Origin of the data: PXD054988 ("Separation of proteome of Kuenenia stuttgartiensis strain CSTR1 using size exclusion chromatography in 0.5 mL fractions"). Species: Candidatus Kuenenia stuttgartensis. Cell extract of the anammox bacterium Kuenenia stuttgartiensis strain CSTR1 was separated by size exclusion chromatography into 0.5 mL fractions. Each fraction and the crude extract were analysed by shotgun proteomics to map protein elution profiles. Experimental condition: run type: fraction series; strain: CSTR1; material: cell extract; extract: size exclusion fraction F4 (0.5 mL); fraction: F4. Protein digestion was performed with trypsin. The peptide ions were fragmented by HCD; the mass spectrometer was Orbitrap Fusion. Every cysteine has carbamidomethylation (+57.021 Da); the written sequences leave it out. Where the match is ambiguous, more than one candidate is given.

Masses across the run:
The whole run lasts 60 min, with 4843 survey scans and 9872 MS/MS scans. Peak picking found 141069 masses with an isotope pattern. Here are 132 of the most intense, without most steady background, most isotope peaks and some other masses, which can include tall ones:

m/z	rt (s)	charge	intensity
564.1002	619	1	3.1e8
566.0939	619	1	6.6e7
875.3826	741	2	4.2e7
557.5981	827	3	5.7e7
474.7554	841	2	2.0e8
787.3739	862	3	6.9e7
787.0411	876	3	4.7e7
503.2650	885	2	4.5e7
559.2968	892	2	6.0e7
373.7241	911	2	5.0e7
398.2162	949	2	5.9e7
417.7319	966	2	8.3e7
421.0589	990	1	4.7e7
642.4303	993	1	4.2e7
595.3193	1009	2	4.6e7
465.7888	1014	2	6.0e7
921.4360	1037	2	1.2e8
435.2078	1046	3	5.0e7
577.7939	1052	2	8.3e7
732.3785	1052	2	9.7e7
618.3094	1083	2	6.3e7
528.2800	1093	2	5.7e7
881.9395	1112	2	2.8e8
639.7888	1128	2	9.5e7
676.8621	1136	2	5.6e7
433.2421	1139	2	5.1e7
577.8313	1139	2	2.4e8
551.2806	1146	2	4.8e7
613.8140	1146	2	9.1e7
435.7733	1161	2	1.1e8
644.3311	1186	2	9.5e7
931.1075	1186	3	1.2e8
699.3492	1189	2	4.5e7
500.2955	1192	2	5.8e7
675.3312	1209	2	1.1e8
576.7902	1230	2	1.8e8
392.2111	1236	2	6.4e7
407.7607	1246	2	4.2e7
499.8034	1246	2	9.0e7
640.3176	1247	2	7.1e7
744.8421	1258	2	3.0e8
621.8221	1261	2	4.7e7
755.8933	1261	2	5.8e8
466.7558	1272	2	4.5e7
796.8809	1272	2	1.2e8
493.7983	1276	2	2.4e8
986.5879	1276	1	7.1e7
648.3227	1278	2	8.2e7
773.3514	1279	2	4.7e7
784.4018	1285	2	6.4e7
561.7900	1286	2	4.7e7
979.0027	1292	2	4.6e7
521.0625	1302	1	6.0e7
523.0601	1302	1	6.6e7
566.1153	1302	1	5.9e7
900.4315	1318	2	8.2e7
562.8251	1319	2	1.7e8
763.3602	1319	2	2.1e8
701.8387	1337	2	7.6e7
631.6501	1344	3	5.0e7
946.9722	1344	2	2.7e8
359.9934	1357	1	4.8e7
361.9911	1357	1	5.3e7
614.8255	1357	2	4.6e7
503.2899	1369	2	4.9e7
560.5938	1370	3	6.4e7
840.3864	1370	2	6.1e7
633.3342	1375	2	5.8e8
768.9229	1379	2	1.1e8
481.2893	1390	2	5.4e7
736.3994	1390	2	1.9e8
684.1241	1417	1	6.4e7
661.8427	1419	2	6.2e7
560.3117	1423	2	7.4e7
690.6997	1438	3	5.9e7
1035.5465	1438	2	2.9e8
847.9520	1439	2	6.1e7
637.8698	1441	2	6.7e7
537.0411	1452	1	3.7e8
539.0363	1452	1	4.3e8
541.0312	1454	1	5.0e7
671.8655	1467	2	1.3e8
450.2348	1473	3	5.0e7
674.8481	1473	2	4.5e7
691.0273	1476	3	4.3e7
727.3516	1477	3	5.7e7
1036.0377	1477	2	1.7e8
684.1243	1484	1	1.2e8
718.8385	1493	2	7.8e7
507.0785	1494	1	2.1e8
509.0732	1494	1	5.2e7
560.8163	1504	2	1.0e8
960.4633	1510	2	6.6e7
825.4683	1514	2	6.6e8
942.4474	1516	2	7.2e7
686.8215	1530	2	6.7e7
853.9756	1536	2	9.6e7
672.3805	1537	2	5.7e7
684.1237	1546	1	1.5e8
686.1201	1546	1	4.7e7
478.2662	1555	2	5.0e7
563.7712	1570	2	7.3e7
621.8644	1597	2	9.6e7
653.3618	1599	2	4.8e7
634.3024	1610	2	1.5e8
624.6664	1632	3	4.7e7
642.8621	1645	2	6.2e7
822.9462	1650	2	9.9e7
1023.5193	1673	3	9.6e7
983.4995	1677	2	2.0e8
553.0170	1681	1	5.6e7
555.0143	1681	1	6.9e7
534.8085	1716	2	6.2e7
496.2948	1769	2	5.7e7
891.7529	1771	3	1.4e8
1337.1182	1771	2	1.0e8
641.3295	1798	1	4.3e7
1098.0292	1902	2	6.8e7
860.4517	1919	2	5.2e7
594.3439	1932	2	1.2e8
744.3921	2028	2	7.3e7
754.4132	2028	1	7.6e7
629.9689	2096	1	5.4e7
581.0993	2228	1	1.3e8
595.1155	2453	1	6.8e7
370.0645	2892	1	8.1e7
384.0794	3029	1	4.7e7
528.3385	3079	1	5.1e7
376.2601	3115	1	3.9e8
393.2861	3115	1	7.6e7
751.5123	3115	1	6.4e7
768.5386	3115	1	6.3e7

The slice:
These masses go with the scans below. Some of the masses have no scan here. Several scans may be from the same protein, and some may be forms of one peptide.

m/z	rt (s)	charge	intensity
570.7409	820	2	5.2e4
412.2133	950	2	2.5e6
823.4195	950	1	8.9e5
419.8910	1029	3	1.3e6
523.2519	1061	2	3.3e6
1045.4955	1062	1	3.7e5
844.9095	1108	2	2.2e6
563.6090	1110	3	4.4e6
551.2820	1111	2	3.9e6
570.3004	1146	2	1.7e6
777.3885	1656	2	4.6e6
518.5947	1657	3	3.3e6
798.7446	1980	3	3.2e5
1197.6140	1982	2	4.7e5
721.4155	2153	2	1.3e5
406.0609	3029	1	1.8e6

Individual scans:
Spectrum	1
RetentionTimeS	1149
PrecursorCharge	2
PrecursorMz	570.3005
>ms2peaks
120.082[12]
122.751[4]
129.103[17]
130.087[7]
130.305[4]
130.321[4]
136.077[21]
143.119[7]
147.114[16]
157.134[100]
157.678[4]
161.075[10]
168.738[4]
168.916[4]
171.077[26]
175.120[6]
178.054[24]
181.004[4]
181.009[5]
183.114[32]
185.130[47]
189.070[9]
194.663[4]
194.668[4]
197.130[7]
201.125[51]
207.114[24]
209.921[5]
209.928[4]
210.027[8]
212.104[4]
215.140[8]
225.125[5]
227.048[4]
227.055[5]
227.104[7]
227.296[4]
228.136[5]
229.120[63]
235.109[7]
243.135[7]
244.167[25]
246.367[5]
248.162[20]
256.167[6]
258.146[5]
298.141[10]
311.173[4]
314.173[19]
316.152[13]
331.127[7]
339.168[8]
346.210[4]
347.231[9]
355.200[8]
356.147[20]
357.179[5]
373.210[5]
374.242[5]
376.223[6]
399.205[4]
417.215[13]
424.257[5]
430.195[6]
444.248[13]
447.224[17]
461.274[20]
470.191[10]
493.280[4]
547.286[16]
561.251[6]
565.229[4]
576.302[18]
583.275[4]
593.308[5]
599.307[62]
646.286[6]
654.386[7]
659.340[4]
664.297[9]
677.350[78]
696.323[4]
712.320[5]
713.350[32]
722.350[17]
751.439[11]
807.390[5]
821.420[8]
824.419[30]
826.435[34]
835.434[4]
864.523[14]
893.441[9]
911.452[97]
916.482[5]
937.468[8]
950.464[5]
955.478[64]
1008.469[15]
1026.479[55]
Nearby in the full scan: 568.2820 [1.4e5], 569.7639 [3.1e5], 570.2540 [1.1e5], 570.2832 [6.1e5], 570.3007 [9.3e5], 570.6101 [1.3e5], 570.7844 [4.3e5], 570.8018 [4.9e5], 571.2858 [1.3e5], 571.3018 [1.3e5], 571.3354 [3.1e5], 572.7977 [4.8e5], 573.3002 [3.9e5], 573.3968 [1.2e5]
Peptide: AIELNPEEPK
Probability correct: 99%
Alternative assignments: none in contention
From: Uncharacterized protein (KsCSTR_24740, Q1Q410, Kuenenia stuttgartiensis)
Peaks accounted for: 129.103 = y1-H2O | 130.087 = y1-NH3 | 147.114 = y1 | 157.134 = a2 | 185.130 = b2 | 244.167 = y2 | 314.173 = b3 | 355.200 = y3-H2O | 356.147 = int PEE | 357.179 = y6(2+) | 373.210 = y3 | 470.191 = int NPEE | 599.307 = y5 | 696.323 = y6-NH3 | 713.350 = y6 | 826.435 = y7 | 937.468 = y8-H2O | 955.478 = y8

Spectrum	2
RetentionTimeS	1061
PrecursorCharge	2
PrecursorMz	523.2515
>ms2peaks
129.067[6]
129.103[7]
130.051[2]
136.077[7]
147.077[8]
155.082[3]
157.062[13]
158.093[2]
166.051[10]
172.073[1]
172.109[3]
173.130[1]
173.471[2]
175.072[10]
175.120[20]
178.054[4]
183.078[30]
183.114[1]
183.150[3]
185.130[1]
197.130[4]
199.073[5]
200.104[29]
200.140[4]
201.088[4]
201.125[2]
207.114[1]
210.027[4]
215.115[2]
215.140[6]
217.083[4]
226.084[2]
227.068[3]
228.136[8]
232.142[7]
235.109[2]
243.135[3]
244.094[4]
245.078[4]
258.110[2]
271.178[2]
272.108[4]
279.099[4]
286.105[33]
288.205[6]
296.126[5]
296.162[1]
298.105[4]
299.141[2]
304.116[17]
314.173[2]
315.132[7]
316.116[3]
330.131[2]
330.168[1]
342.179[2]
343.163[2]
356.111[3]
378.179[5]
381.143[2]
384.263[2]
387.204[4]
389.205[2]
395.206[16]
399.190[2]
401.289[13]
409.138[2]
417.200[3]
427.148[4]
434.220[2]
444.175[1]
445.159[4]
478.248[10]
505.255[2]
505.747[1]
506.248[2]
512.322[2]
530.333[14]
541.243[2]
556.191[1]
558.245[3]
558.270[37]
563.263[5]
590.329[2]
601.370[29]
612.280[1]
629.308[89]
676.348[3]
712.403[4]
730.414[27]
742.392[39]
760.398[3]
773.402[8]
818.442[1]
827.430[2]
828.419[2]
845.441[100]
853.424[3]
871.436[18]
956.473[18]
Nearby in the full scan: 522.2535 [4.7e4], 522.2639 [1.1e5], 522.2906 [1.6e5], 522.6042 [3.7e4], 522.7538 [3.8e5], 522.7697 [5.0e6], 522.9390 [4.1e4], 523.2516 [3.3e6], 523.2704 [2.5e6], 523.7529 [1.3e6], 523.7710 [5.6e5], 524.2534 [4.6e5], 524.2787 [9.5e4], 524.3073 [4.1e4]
Peptide: SSEIAYYGR
Probability correct: 99%
Alternative assignments: none in contention
From: Uncharacterized protein (kustc0695, Q1PW29, Kuenenia stuttgartiensis)
Peaks accounted for: 136.077 = imm Y | 147.077 = a2 | 157.062 = b2-H2O | 158.093 = y1-NH3 | 175.072 = b2 | 175.120 = y1 | 185.130 = int IA | 199.073 = int SE-H2O | 207.114 = int AY-CO | 215.115 = y2-NH3 | 215.140 = int EI-CO | 217.083 = int SE | 232.142 = y2 | 235.109 = int AY | 243.135 = int EI | 286.105 = b3-H2O | 296.162 = int EIA-H2O | 304.116 = b3 | 314.173 = int EIA | 330.168 = int SEI | 378.179 = y3-NH3 | 389.205 = a4 | 395.206 = y3 | 399.190 = b4-H2O | 417.200 = b4 | 541.243 = y4-NH3 | 558.270 = y4 | 612.280 = y5-NH3 | 629.308 = y5 | 742.392 = y6 | 853.424 = y7-H2O | 871.436 = y7
Probably co-isolated: AQDEAELIR (2+, m/z 522.77): 200.104 = b2 | 288.205 = y2 | 315.132 = b3 | 401.289 = y3 | 444.175 = b4 | 530.333 = y4 | 601.370 = y5 | 730.414 = y6 | 845.441 = y7

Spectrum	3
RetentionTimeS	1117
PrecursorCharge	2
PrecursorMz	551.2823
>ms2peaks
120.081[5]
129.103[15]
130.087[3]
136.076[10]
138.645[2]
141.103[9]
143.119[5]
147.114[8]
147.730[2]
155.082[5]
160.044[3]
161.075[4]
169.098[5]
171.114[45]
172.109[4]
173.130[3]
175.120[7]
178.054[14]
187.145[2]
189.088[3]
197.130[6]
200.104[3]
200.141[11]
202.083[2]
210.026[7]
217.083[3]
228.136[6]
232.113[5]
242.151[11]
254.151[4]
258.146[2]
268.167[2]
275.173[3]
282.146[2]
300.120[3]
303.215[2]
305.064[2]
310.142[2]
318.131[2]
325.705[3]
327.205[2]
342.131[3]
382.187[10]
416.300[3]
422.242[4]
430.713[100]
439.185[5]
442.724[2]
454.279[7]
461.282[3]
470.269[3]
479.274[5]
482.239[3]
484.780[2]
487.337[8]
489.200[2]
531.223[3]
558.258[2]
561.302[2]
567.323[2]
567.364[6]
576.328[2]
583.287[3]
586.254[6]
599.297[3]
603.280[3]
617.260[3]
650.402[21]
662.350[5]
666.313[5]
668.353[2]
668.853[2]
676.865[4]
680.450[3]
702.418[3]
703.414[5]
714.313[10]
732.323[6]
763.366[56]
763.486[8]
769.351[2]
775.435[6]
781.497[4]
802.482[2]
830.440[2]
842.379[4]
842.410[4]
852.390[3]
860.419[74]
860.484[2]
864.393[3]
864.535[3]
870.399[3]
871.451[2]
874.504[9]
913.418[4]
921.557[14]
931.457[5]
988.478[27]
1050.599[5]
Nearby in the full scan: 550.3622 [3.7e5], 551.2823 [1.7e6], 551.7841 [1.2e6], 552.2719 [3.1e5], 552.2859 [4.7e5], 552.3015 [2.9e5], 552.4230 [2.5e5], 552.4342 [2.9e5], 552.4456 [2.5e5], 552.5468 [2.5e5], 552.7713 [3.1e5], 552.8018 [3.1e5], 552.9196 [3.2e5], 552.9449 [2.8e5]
Peptide: IGAPPDEFQK
Probability correct: 99%
Alternative assignments: none in contention
From: Uncharacterized protein (kustc0695, Q1PW29, Kuenenia stuttgartiensis)
Peaks accounted for: 120.081 = imm F | 129.103 = y1-H2O | 130.087 = y1-NH3 | 141.103 = int AP-CO | 143.119 = a2 | 147.114 = y1 | 169.098 = int AP | 171.114 = b2 | 242.151 = b3 | 258.146 = y2-NH3 | 275.173 = y2 | 310.142 = int PPD | 342.131 = int PDE | 382.187 = y6(2+) | 422.242 = y3 | 430.713 = y7(2+) | 439.185 = int PPDE | 489.200 = int PDEF | 586.254 = int PPDEF | 617.260 = int PDEFQ | 666.313 = y5 | 714.313 = int PPDEFQ | 763.366 = y6 | 842.410 = y7-H2O | 860.419 = y7 | 931.457 = y8 | 988.478 = y9
Probably co-isolated: QAVSNTEGTIYAIKR (3+, m/z 550.96): 175.120 = y1 | 200.104 = b2 | 303.215 = y2 | 416.300 = y3 | 487.337 = y4 | 650.402 = y5 | 763.486 = y6 | 864.535 = y7 | 921.557 = y8 | 1050.599 = y9

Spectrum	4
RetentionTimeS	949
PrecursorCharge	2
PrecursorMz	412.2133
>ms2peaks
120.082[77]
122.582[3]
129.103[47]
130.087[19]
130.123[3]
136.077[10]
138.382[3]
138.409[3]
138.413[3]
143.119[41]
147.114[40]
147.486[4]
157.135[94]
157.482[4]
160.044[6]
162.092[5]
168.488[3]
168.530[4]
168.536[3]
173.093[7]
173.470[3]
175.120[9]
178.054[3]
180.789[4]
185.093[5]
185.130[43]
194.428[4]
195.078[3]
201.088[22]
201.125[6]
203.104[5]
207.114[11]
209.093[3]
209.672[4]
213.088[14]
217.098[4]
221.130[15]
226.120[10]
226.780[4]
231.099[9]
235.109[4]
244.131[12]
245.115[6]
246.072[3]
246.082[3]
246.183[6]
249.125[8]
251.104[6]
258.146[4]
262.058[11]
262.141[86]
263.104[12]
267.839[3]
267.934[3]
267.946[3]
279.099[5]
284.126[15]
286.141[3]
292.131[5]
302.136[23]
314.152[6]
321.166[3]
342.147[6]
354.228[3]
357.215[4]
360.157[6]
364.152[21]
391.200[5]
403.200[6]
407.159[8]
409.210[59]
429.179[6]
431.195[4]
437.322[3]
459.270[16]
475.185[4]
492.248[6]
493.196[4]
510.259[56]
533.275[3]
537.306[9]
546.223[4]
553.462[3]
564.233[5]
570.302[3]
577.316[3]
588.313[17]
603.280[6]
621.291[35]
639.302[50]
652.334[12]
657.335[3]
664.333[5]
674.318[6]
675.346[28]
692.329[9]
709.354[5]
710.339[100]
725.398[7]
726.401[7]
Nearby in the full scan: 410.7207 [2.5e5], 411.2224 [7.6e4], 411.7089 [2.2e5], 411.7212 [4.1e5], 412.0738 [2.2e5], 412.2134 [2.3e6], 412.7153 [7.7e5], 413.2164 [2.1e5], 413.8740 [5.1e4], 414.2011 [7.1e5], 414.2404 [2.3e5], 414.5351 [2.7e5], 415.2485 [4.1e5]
Peptide: LAETFDK
Probability correct: 95%
Alternative assignments: none in contention
From: Uncharacterized protein (kustc0695, Q1PW29, Kuenenia stuttgartiensis)
Peaks accounted for: 120.082 = imm F | 129.103 = y1-H2O | 130.087 = y1-NH3 | 147.114 = y1 | 157.135 = a2 | 173.093 = int AE-CO | 185.130 = b2 | 201.088 = int AE | 203.104 = int ET-CO | 213.088 = int ET-H2O | 221.130 = int TF-CO | 231.099 = int ET | 235.109 = int FD-CO | 244.131 = y2-H2O | 245.115 = y2-NH3 | 249.125 = int TF | 262.141 = y2 | 263.104 = int FD | 284.126 = int AET-H2O | 302.136 = int AET | 364.152 = int TFD | 391.200 = y3-H2O | 409.210 = y3 | 492.248 = y4-H2O | 493.196 = int ETFD | 510.259 = y4 | 621.291 = y5-H2O | 639.302 = y5 | 692.329 = y6-H2O | 710.339 = y6

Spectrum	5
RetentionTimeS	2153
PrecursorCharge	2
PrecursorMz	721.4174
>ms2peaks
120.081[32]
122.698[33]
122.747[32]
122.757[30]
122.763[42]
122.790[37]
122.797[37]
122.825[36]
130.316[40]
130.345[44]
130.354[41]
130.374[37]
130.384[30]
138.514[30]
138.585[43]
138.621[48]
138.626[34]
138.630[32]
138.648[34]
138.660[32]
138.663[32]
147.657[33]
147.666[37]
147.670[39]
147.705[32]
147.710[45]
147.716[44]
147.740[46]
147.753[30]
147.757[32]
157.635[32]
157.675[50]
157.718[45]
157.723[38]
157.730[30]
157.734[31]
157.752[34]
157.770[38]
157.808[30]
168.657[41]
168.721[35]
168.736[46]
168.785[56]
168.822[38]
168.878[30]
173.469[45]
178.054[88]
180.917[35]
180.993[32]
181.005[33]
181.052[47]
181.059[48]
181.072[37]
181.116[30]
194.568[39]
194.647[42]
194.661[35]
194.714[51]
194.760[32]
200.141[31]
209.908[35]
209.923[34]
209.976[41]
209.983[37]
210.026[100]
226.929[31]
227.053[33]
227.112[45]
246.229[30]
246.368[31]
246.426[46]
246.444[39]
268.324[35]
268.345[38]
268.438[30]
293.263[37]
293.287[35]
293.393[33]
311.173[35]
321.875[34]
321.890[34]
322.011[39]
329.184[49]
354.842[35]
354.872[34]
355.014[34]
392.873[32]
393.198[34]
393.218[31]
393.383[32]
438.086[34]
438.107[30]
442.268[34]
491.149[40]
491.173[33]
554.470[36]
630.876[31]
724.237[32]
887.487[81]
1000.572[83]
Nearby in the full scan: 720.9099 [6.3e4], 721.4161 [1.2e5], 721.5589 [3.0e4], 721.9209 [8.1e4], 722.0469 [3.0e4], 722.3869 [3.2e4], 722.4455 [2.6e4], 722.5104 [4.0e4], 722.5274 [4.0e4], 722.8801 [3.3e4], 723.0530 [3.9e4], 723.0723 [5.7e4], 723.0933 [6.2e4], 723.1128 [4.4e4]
Peptide: no peptide assigned

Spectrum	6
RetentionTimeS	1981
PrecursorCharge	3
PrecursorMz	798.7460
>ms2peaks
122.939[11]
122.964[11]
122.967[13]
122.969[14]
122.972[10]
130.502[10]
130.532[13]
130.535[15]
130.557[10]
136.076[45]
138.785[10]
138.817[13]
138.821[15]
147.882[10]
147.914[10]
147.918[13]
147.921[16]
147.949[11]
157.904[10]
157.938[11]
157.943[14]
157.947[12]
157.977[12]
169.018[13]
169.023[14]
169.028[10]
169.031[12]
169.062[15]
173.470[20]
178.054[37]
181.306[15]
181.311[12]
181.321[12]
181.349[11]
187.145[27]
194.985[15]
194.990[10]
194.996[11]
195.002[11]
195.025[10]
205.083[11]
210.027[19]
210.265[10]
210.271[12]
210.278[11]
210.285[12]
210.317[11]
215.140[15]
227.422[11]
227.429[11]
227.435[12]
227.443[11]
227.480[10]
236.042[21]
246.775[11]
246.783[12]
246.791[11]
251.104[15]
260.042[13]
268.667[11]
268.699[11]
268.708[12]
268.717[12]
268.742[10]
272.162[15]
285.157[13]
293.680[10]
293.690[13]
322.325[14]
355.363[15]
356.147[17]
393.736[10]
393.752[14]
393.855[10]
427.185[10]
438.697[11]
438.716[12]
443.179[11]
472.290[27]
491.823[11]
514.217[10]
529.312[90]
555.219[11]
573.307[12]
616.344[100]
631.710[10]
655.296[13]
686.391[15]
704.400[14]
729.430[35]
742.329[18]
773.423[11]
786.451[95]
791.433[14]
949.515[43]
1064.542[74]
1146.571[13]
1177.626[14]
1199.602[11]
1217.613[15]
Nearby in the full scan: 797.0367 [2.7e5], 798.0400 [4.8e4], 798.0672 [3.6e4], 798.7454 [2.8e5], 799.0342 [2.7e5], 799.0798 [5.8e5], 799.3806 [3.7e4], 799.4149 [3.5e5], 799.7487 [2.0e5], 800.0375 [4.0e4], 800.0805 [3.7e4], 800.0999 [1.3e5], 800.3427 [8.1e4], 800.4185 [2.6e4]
Peptide: TIGVGYISPEEAIDYGLSGPSLR
Probability correct: 99%
Alternative assignments: none in contention
From: NADH-quinone oxidoreductase subunit D (nuoD, Q1PWG8, Kuenenia stuttgartiensis)
Peaks accounted for: 136.076 = imm Y | 187.145 = a2 | 215.140 = b2 | 272.162 = b3 | 356.147 = int PEE | 427.185 = int PEEA | 443.179 = int SPEE | 472.290 = y4 | 529.312 = y5 | 573.307 = b6-H2O | 616.344 = y6 | 655.296 = int PEEAID | 686.391 = b7-H2O | 704.400 = b7 | 729.430 = y7 | 773.423 = b8-H2O | 786.451 = y8 | 791.433 = b8 | 949.515 = y9 | 1064.542 = y10 | 1146.571 = b11 | 1177.626 = y11 | 1199.602 = b12-H2O | 1217.613 = b12

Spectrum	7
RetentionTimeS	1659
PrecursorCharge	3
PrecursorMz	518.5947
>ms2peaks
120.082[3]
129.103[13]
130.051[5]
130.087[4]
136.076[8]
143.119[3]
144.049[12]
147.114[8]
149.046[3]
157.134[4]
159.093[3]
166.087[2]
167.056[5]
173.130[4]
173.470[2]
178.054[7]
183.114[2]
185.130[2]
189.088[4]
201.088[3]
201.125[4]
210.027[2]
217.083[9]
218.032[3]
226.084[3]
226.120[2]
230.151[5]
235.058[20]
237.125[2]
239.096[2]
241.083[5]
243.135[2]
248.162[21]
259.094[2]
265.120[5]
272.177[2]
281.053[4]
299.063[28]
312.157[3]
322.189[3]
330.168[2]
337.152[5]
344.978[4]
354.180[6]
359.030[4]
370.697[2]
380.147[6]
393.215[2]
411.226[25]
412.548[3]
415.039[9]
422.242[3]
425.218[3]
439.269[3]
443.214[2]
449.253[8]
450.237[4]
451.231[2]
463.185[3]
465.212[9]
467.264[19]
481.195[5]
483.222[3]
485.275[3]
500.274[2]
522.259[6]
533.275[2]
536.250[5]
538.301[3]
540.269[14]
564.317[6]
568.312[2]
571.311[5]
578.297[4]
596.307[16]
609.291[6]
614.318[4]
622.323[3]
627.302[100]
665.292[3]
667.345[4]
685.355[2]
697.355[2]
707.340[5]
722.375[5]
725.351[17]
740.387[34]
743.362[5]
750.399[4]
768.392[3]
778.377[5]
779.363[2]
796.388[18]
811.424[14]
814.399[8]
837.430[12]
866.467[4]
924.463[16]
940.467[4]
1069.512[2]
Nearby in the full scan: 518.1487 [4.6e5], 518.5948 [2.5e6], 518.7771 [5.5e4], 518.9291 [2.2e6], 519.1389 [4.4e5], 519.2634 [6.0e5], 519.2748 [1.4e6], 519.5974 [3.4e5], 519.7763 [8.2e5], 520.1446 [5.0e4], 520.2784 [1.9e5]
Peptide: ENKLEEALSEYTK
Probability correct: 99%
Alternative assignments: none in contention
From: Uncharacterized protein (kustc0695, Q1PW29, Kuenenia stuttgartiensis)
Peaks accounted for: 129.103 = y1-H2O | 130.087 = y1-NH3 | 136.076 = imm Y | 147.114 = y1 | 157.134 = int AL-CO | 185.130 = int AL | 189.088 = int SE-CO | 201.088 = int EA | 217.083 = int SE | 226.084 = b2-H2O | 230.151 = y2-H2O | 237.125 = int YT-CO | 241.083 = int EE-H2O | 243.135 = int LE | 248.162 = y2 | 259.094 = int EE | 265.120 = int YT | 312.157 = int LSE-H2O | 330.168 = int LSE | 354.180 = b3-H2O | 370.697 = y6(2+) | 380.147 = int SEY | 393.215 = y3-H2O | 411.226 = y3 | 443.214 = int LEEA | 467.264 = b4-H2O | 481.195 = int SEYT | 485.275 = b4 | 500.274 = int KLEE | 522.259 = y4-H2O | 540.269 = y4 | 596.307 = b5-H2O | 609.291 = y5-H2O | 614.318 = b5 | 627.302 = y5 | 722.375 = y6-H2O | 725.351 = b6-H2O | 740.387 = y6 | 743.362 = b6 | 796.388 = b7-H2O | 811.424 = y7 | 814.399 = b7 | 940.467 = y8 | 1069.512 = y9
Probably co-isolated: ISSWLEFR (2+, m/z 519.28): 201.125 = b2 | 322.189 = y2 | 451.231 = y3 | 564.317 = y4 | 750.399 = y5 | 837.430 = y6 | 924.463 = y7

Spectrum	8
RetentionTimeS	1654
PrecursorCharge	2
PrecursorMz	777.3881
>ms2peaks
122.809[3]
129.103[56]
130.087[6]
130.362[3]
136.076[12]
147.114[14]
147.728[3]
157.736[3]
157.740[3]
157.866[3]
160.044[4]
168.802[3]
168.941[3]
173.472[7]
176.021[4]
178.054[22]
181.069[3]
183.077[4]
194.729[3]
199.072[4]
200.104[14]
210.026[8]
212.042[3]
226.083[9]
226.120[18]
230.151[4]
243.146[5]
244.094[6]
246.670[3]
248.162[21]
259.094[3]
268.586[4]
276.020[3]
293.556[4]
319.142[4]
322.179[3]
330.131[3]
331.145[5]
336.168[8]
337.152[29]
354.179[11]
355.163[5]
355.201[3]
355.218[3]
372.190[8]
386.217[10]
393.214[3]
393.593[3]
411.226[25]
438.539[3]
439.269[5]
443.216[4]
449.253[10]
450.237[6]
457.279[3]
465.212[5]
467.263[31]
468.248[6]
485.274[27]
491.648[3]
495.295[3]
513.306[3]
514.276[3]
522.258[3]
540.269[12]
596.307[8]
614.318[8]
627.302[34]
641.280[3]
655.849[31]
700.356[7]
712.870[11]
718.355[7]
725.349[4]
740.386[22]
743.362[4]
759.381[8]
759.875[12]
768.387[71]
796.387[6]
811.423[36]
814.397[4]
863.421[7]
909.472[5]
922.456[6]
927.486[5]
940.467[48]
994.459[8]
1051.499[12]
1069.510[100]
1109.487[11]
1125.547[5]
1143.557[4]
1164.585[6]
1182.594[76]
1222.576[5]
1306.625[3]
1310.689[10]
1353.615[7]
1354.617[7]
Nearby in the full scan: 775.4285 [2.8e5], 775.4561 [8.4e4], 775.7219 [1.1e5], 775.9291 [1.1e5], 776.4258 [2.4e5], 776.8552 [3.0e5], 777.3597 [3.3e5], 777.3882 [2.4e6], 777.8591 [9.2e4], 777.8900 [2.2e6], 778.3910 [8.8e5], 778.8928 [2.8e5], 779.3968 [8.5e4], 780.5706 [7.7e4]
The same neutral mass as scan 7, at another charge and at about the same time. Shared peaks include that scan's y2, y3, y4, y5, y6, y7, y8 and y9.
Peptide: ENKLEEALSEYTK
Probability correct: 99%
Alternative assignments: none in contention
From: Uncharacterized protein (kustc0695, Q1PW29, Kuenenia stuttgartiensis)
Peaks accounted for: 129.103 = y1-H2O | 130.087 = y1-NH3 | 136.076 = imm Y | 147.114 = y1 | 226.083 = b2-H2O | 230.151 = y2-H2O | 243.146 = int NK | 244.094 = b2 | 248.162 = y2 | 259.094 = int EE | 330.131 = int EEA | 354.179 = b3-H2O | 355.163 = b3-NH3 | 372.190 = b3 | 393.214 = y3-H2O | 411.226 = y3 | 443.216 = int LEEA | 457.279 = a4 | 467.263 = b4-H2O | 468.248 = b4-NH3 | 485.274 = b4 | 522.258 = y4-H2O | 540.269 = y4 | 596.307 = b5-H2O | 614.318 = b5 | 627.302 = y5 | 655.849 = y11(2+) | 712.870 = y12(2+) | 725.349 = b6-H2O | 740.386 = y6 | 743.362 = b6 | 768.387 = p-H2O(2+) | 796.387 = b7-H2O | 811.423 = y7 | 814.397 = b7 | 909.472 = b8-H2O | 922.456 = y8-H2O | 927.486 = b8 | 940.467 = y8 | 1051.499 = y9-H2O | 1069.510 = y9 | 1125.547 = b10-H2O | 1143.557 = b10 | 1164.585 = y10-H2O | 1182.594 = y10 | 1306.625 = b11 | 1310.689 = y11
Probably co-isolated: AQMLDMYWQPNR (2+, m/z 776.86): 200.104 = b2 | 331.145 = b3 | 386.217 = y3 | 514.276 = y4 | 700.356 = y5 | 863.421 = y6 | 994.459 = y7 | 1109.487 = y8 | 1222.576 = y9 | 1353.615 = y10

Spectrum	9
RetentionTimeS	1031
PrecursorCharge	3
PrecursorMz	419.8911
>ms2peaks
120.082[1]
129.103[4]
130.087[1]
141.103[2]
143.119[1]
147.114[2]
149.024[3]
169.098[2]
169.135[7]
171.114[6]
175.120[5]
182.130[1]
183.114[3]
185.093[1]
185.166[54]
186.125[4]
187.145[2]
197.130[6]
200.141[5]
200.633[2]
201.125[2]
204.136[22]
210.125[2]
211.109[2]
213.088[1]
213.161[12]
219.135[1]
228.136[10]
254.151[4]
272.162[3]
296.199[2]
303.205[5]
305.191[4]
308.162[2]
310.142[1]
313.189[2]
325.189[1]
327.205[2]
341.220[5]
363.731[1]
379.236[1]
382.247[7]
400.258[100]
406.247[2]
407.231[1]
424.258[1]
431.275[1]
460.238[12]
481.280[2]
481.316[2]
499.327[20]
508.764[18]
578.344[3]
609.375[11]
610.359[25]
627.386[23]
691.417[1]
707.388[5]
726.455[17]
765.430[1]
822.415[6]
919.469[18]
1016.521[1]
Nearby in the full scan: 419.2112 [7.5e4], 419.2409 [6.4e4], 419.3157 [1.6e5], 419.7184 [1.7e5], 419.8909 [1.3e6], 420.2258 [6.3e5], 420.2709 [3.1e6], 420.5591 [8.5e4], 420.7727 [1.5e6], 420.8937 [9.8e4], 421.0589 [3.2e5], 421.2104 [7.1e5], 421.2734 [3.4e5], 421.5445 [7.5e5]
Relative to scan 3, the neutral mass is about 156.10 Da heavier. Recurring here: scan 3's b2. Shifted by that mass, divided by the ion's charge: that scan's y2 to 431.275 (y3 here), y3 to 578.344 (y4 here), y5 to 822.415 (y6 here), y6 to 919.469 (y7 here), y6(2+) to 460.238 (y7(2+) here).
Peptide: IGAPPDEFQKR
Probability correct: 99%
Alternative assignments: none in contention
From: Uncharacterized protein (kustc0695, Q1PW29, Kuenenia stuttgartiensis)
Peaks accounted for: 120.082 = imm F | 143.119 = a2 | 171.114 = b2 | 175.120 = y1 | 431.275 = y3 | 460.238 = y7(2+) | 508.764 = y8(2+) | 578.344 = y4 | 707.388 = y5 | 822.415 = y6 | 919.469 = y7 | 1016.521 = y8

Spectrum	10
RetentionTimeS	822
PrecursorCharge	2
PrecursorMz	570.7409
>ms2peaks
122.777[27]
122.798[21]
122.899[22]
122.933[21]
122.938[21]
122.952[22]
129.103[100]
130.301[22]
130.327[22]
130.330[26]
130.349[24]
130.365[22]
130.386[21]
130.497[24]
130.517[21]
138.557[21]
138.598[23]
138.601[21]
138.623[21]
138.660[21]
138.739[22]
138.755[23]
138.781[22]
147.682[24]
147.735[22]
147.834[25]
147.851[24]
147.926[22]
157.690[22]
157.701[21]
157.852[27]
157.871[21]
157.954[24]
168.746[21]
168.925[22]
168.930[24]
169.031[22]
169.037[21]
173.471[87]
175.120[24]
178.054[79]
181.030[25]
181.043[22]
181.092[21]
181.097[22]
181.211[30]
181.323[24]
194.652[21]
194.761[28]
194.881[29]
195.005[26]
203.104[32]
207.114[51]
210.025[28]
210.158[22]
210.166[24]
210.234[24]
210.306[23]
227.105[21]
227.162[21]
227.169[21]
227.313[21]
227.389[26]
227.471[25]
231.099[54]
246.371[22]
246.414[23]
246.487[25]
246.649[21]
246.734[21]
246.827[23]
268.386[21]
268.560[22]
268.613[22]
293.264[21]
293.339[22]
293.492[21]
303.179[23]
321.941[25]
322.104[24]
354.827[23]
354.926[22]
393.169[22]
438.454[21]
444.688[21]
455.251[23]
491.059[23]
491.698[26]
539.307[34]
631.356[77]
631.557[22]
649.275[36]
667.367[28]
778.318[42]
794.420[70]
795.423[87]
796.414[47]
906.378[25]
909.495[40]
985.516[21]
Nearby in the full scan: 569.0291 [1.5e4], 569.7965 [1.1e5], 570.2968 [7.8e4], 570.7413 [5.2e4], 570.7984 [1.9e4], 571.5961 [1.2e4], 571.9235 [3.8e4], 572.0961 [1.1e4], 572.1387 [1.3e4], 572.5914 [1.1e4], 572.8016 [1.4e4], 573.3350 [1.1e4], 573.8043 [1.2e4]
Peptide: SFQEACENR
Probability correct: 60%
Alternative assignments: none in contention
From: site-specific DNA-methyltransferase (adenine-specific) (mod, A0A2C9CKM2, Kuenenia stuttgartiensis), if the peptide is right
Peaks accounted for: 175.120 = y1 | 207.114 = a2 | 444.688 = y7-H2O(2+) | 649.275 = y5 | 778.318 = y6 | 906.378 = y7

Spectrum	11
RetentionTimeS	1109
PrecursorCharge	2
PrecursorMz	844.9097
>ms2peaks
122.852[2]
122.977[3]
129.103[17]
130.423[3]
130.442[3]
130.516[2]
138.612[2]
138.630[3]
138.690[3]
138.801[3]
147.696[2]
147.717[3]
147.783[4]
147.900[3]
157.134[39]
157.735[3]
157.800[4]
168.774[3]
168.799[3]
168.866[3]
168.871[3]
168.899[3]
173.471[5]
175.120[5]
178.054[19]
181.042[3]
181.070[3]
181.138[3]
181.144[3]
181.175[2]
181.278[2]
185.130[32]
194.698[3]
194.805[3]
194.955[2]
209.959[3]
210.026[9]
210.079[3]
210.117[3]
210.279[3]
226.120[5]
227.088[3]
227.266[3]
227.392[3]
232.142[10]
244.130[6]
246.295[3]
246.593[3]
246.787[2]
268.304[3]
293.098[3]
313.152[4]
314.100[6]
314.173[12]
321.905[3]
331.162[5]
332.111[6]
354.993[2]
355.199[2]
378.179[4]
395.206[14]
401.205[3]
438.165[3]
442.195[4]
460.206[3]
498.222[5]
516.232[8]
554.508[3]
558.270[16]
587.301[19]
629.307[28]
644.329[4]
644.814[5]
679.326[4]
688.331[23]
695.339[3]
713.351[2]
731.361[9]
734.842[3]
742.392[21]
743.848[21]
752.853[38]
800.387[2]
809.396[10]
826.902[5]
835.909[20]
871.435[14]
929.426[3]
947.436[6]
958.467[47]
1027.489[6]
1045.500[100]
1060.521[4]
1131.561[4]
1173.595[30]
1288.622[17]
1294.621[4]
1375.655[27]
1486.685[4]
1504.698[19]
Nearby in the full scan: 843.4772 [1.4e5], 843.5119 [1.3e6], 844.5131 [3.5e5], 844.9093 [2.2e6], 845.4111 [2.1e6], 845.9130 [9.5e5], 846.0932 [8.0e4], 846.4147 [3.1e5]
Against scan 2, the neutral mass is about 643.32 Da heavier. The peaks in common include scan 2's y1, y2, y3, y4, y5, y6 and y7. Moved by the same mass: scan 2's b3 to 947.436 (b9 here), b4 to 1060.521 (b10 here).
Peptide: AIESDKSSEIAYYGR
Probability correct: 99%
Alternative assignments: none in contention
From: Uncharacterized protein (kustc0695, Q1PW29, Kuenenia stuttgartiensis)
Peaks accounted for: 157.134 = a2 | 175.120 = y1 | 185.130 = b2 | 232.142 = y2 | 244.130 = int DK | 313.152 = int SDK-H2O | 314.100 = int ESD-H2O | 314.173 = b3 | 331.162 = int SDK | 332.111 = int ESD | 378.179 = y3-NH3 | 395.206 = y3 | 401.205 = b4 | 460.206 = int ESDK | 498.222 = b5-H2O | 516.232 = b5 | 558.270 = y4 | 587.301 = y10(2+) | 629.307 = y5 | 644.329 = b6 | 644.814 = y11(2+) | 679.326 = y12-H2O(2+) | 688.331 = y12(2+) | 713.351 = b7-H2O | 731.361 = b7 | 742.392 = y6 | 743.848 = y13-H2O(2+) | 752.853 = y13(2+) | 800.387 = b8-H2O | 809.396 = y14(2+) | 835.909 = p-H2O(2+) | 871.435 = y7 | 929.426 = b9-H2O | 947.436 = b9 | 958.467 = y8 | 1027.489 = y9-H2O | 1045.500 = y9 | 1060.521 = b10 | 1131.561 = b11 | 1173.595 = y10 | 1288.622 = y11 | 1294.621 = b12 | 1375.655 = y12 | 1486.685 = y13-H2O | 1504.698 = y13

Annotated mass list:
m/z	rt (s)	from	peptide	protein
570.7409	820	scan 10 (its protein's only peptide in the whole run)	SFQEACENR (uncertain)	mod, if the peptide is right (rests on one peptide)
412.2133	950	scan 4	LAETFDK	Uncharacterized protein (Q1PW29)
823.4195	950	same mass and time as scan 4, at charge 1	LAETFDK	Uncharacterized protein (Q1PW29)
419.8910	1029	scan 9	IGAPPDEFQKR	Uncharacterized protein (Q1PW29)
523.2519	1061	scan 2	SSEIAYYGR	Uncharacterized protein (Q1PW29)
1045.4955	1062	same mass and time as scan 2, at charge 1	SSEIAYYGR	Uncharacterized protein (Q1PW29)
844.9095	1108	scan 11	AIESDKSSEIAYYGR	Uncharacterized protein (Q1PW29)
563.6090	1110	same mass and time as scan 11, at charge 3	AIESDKSSEIAYYGR	Uncharacterized protein (Q1PW29)
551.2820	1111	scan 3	IGAPPDEFQK	Uncharacterized protein (Q1PW29)
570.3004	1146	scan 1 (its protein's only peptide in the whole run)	AIELNPEEPK	Uncharacterized protein (Q1Q410) (rests on one peptide)
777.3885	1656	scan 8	ENKLEEALSEYTK	Uncharacterized protein (Q1PW29)
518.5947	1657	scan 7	ENKLEEALSEYTK	Uncharacterized protein (Q1PW29)
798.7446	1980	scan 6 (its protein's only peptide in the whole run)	TIGVGYISPEEAIDYGLSGPSLR	nuoD (rests on one peptide)
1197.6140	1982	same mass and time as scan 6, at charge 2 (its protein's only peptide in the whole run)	TIGVGYISPEEAIDYGLSGPSLR	nuoD (rests on one peptide)
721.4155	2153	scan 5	not assigned	-
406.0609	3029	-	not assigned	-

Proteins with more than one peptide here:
- Scans 2, 3, 4, 7, 8, 9 and 11: 6 peptides of Uncharacterized protein (kustc0695, Q1PW29, Kuenenia stuttgartiensis). These scans cover residues 67-94 and 128-145 of its 433 residues.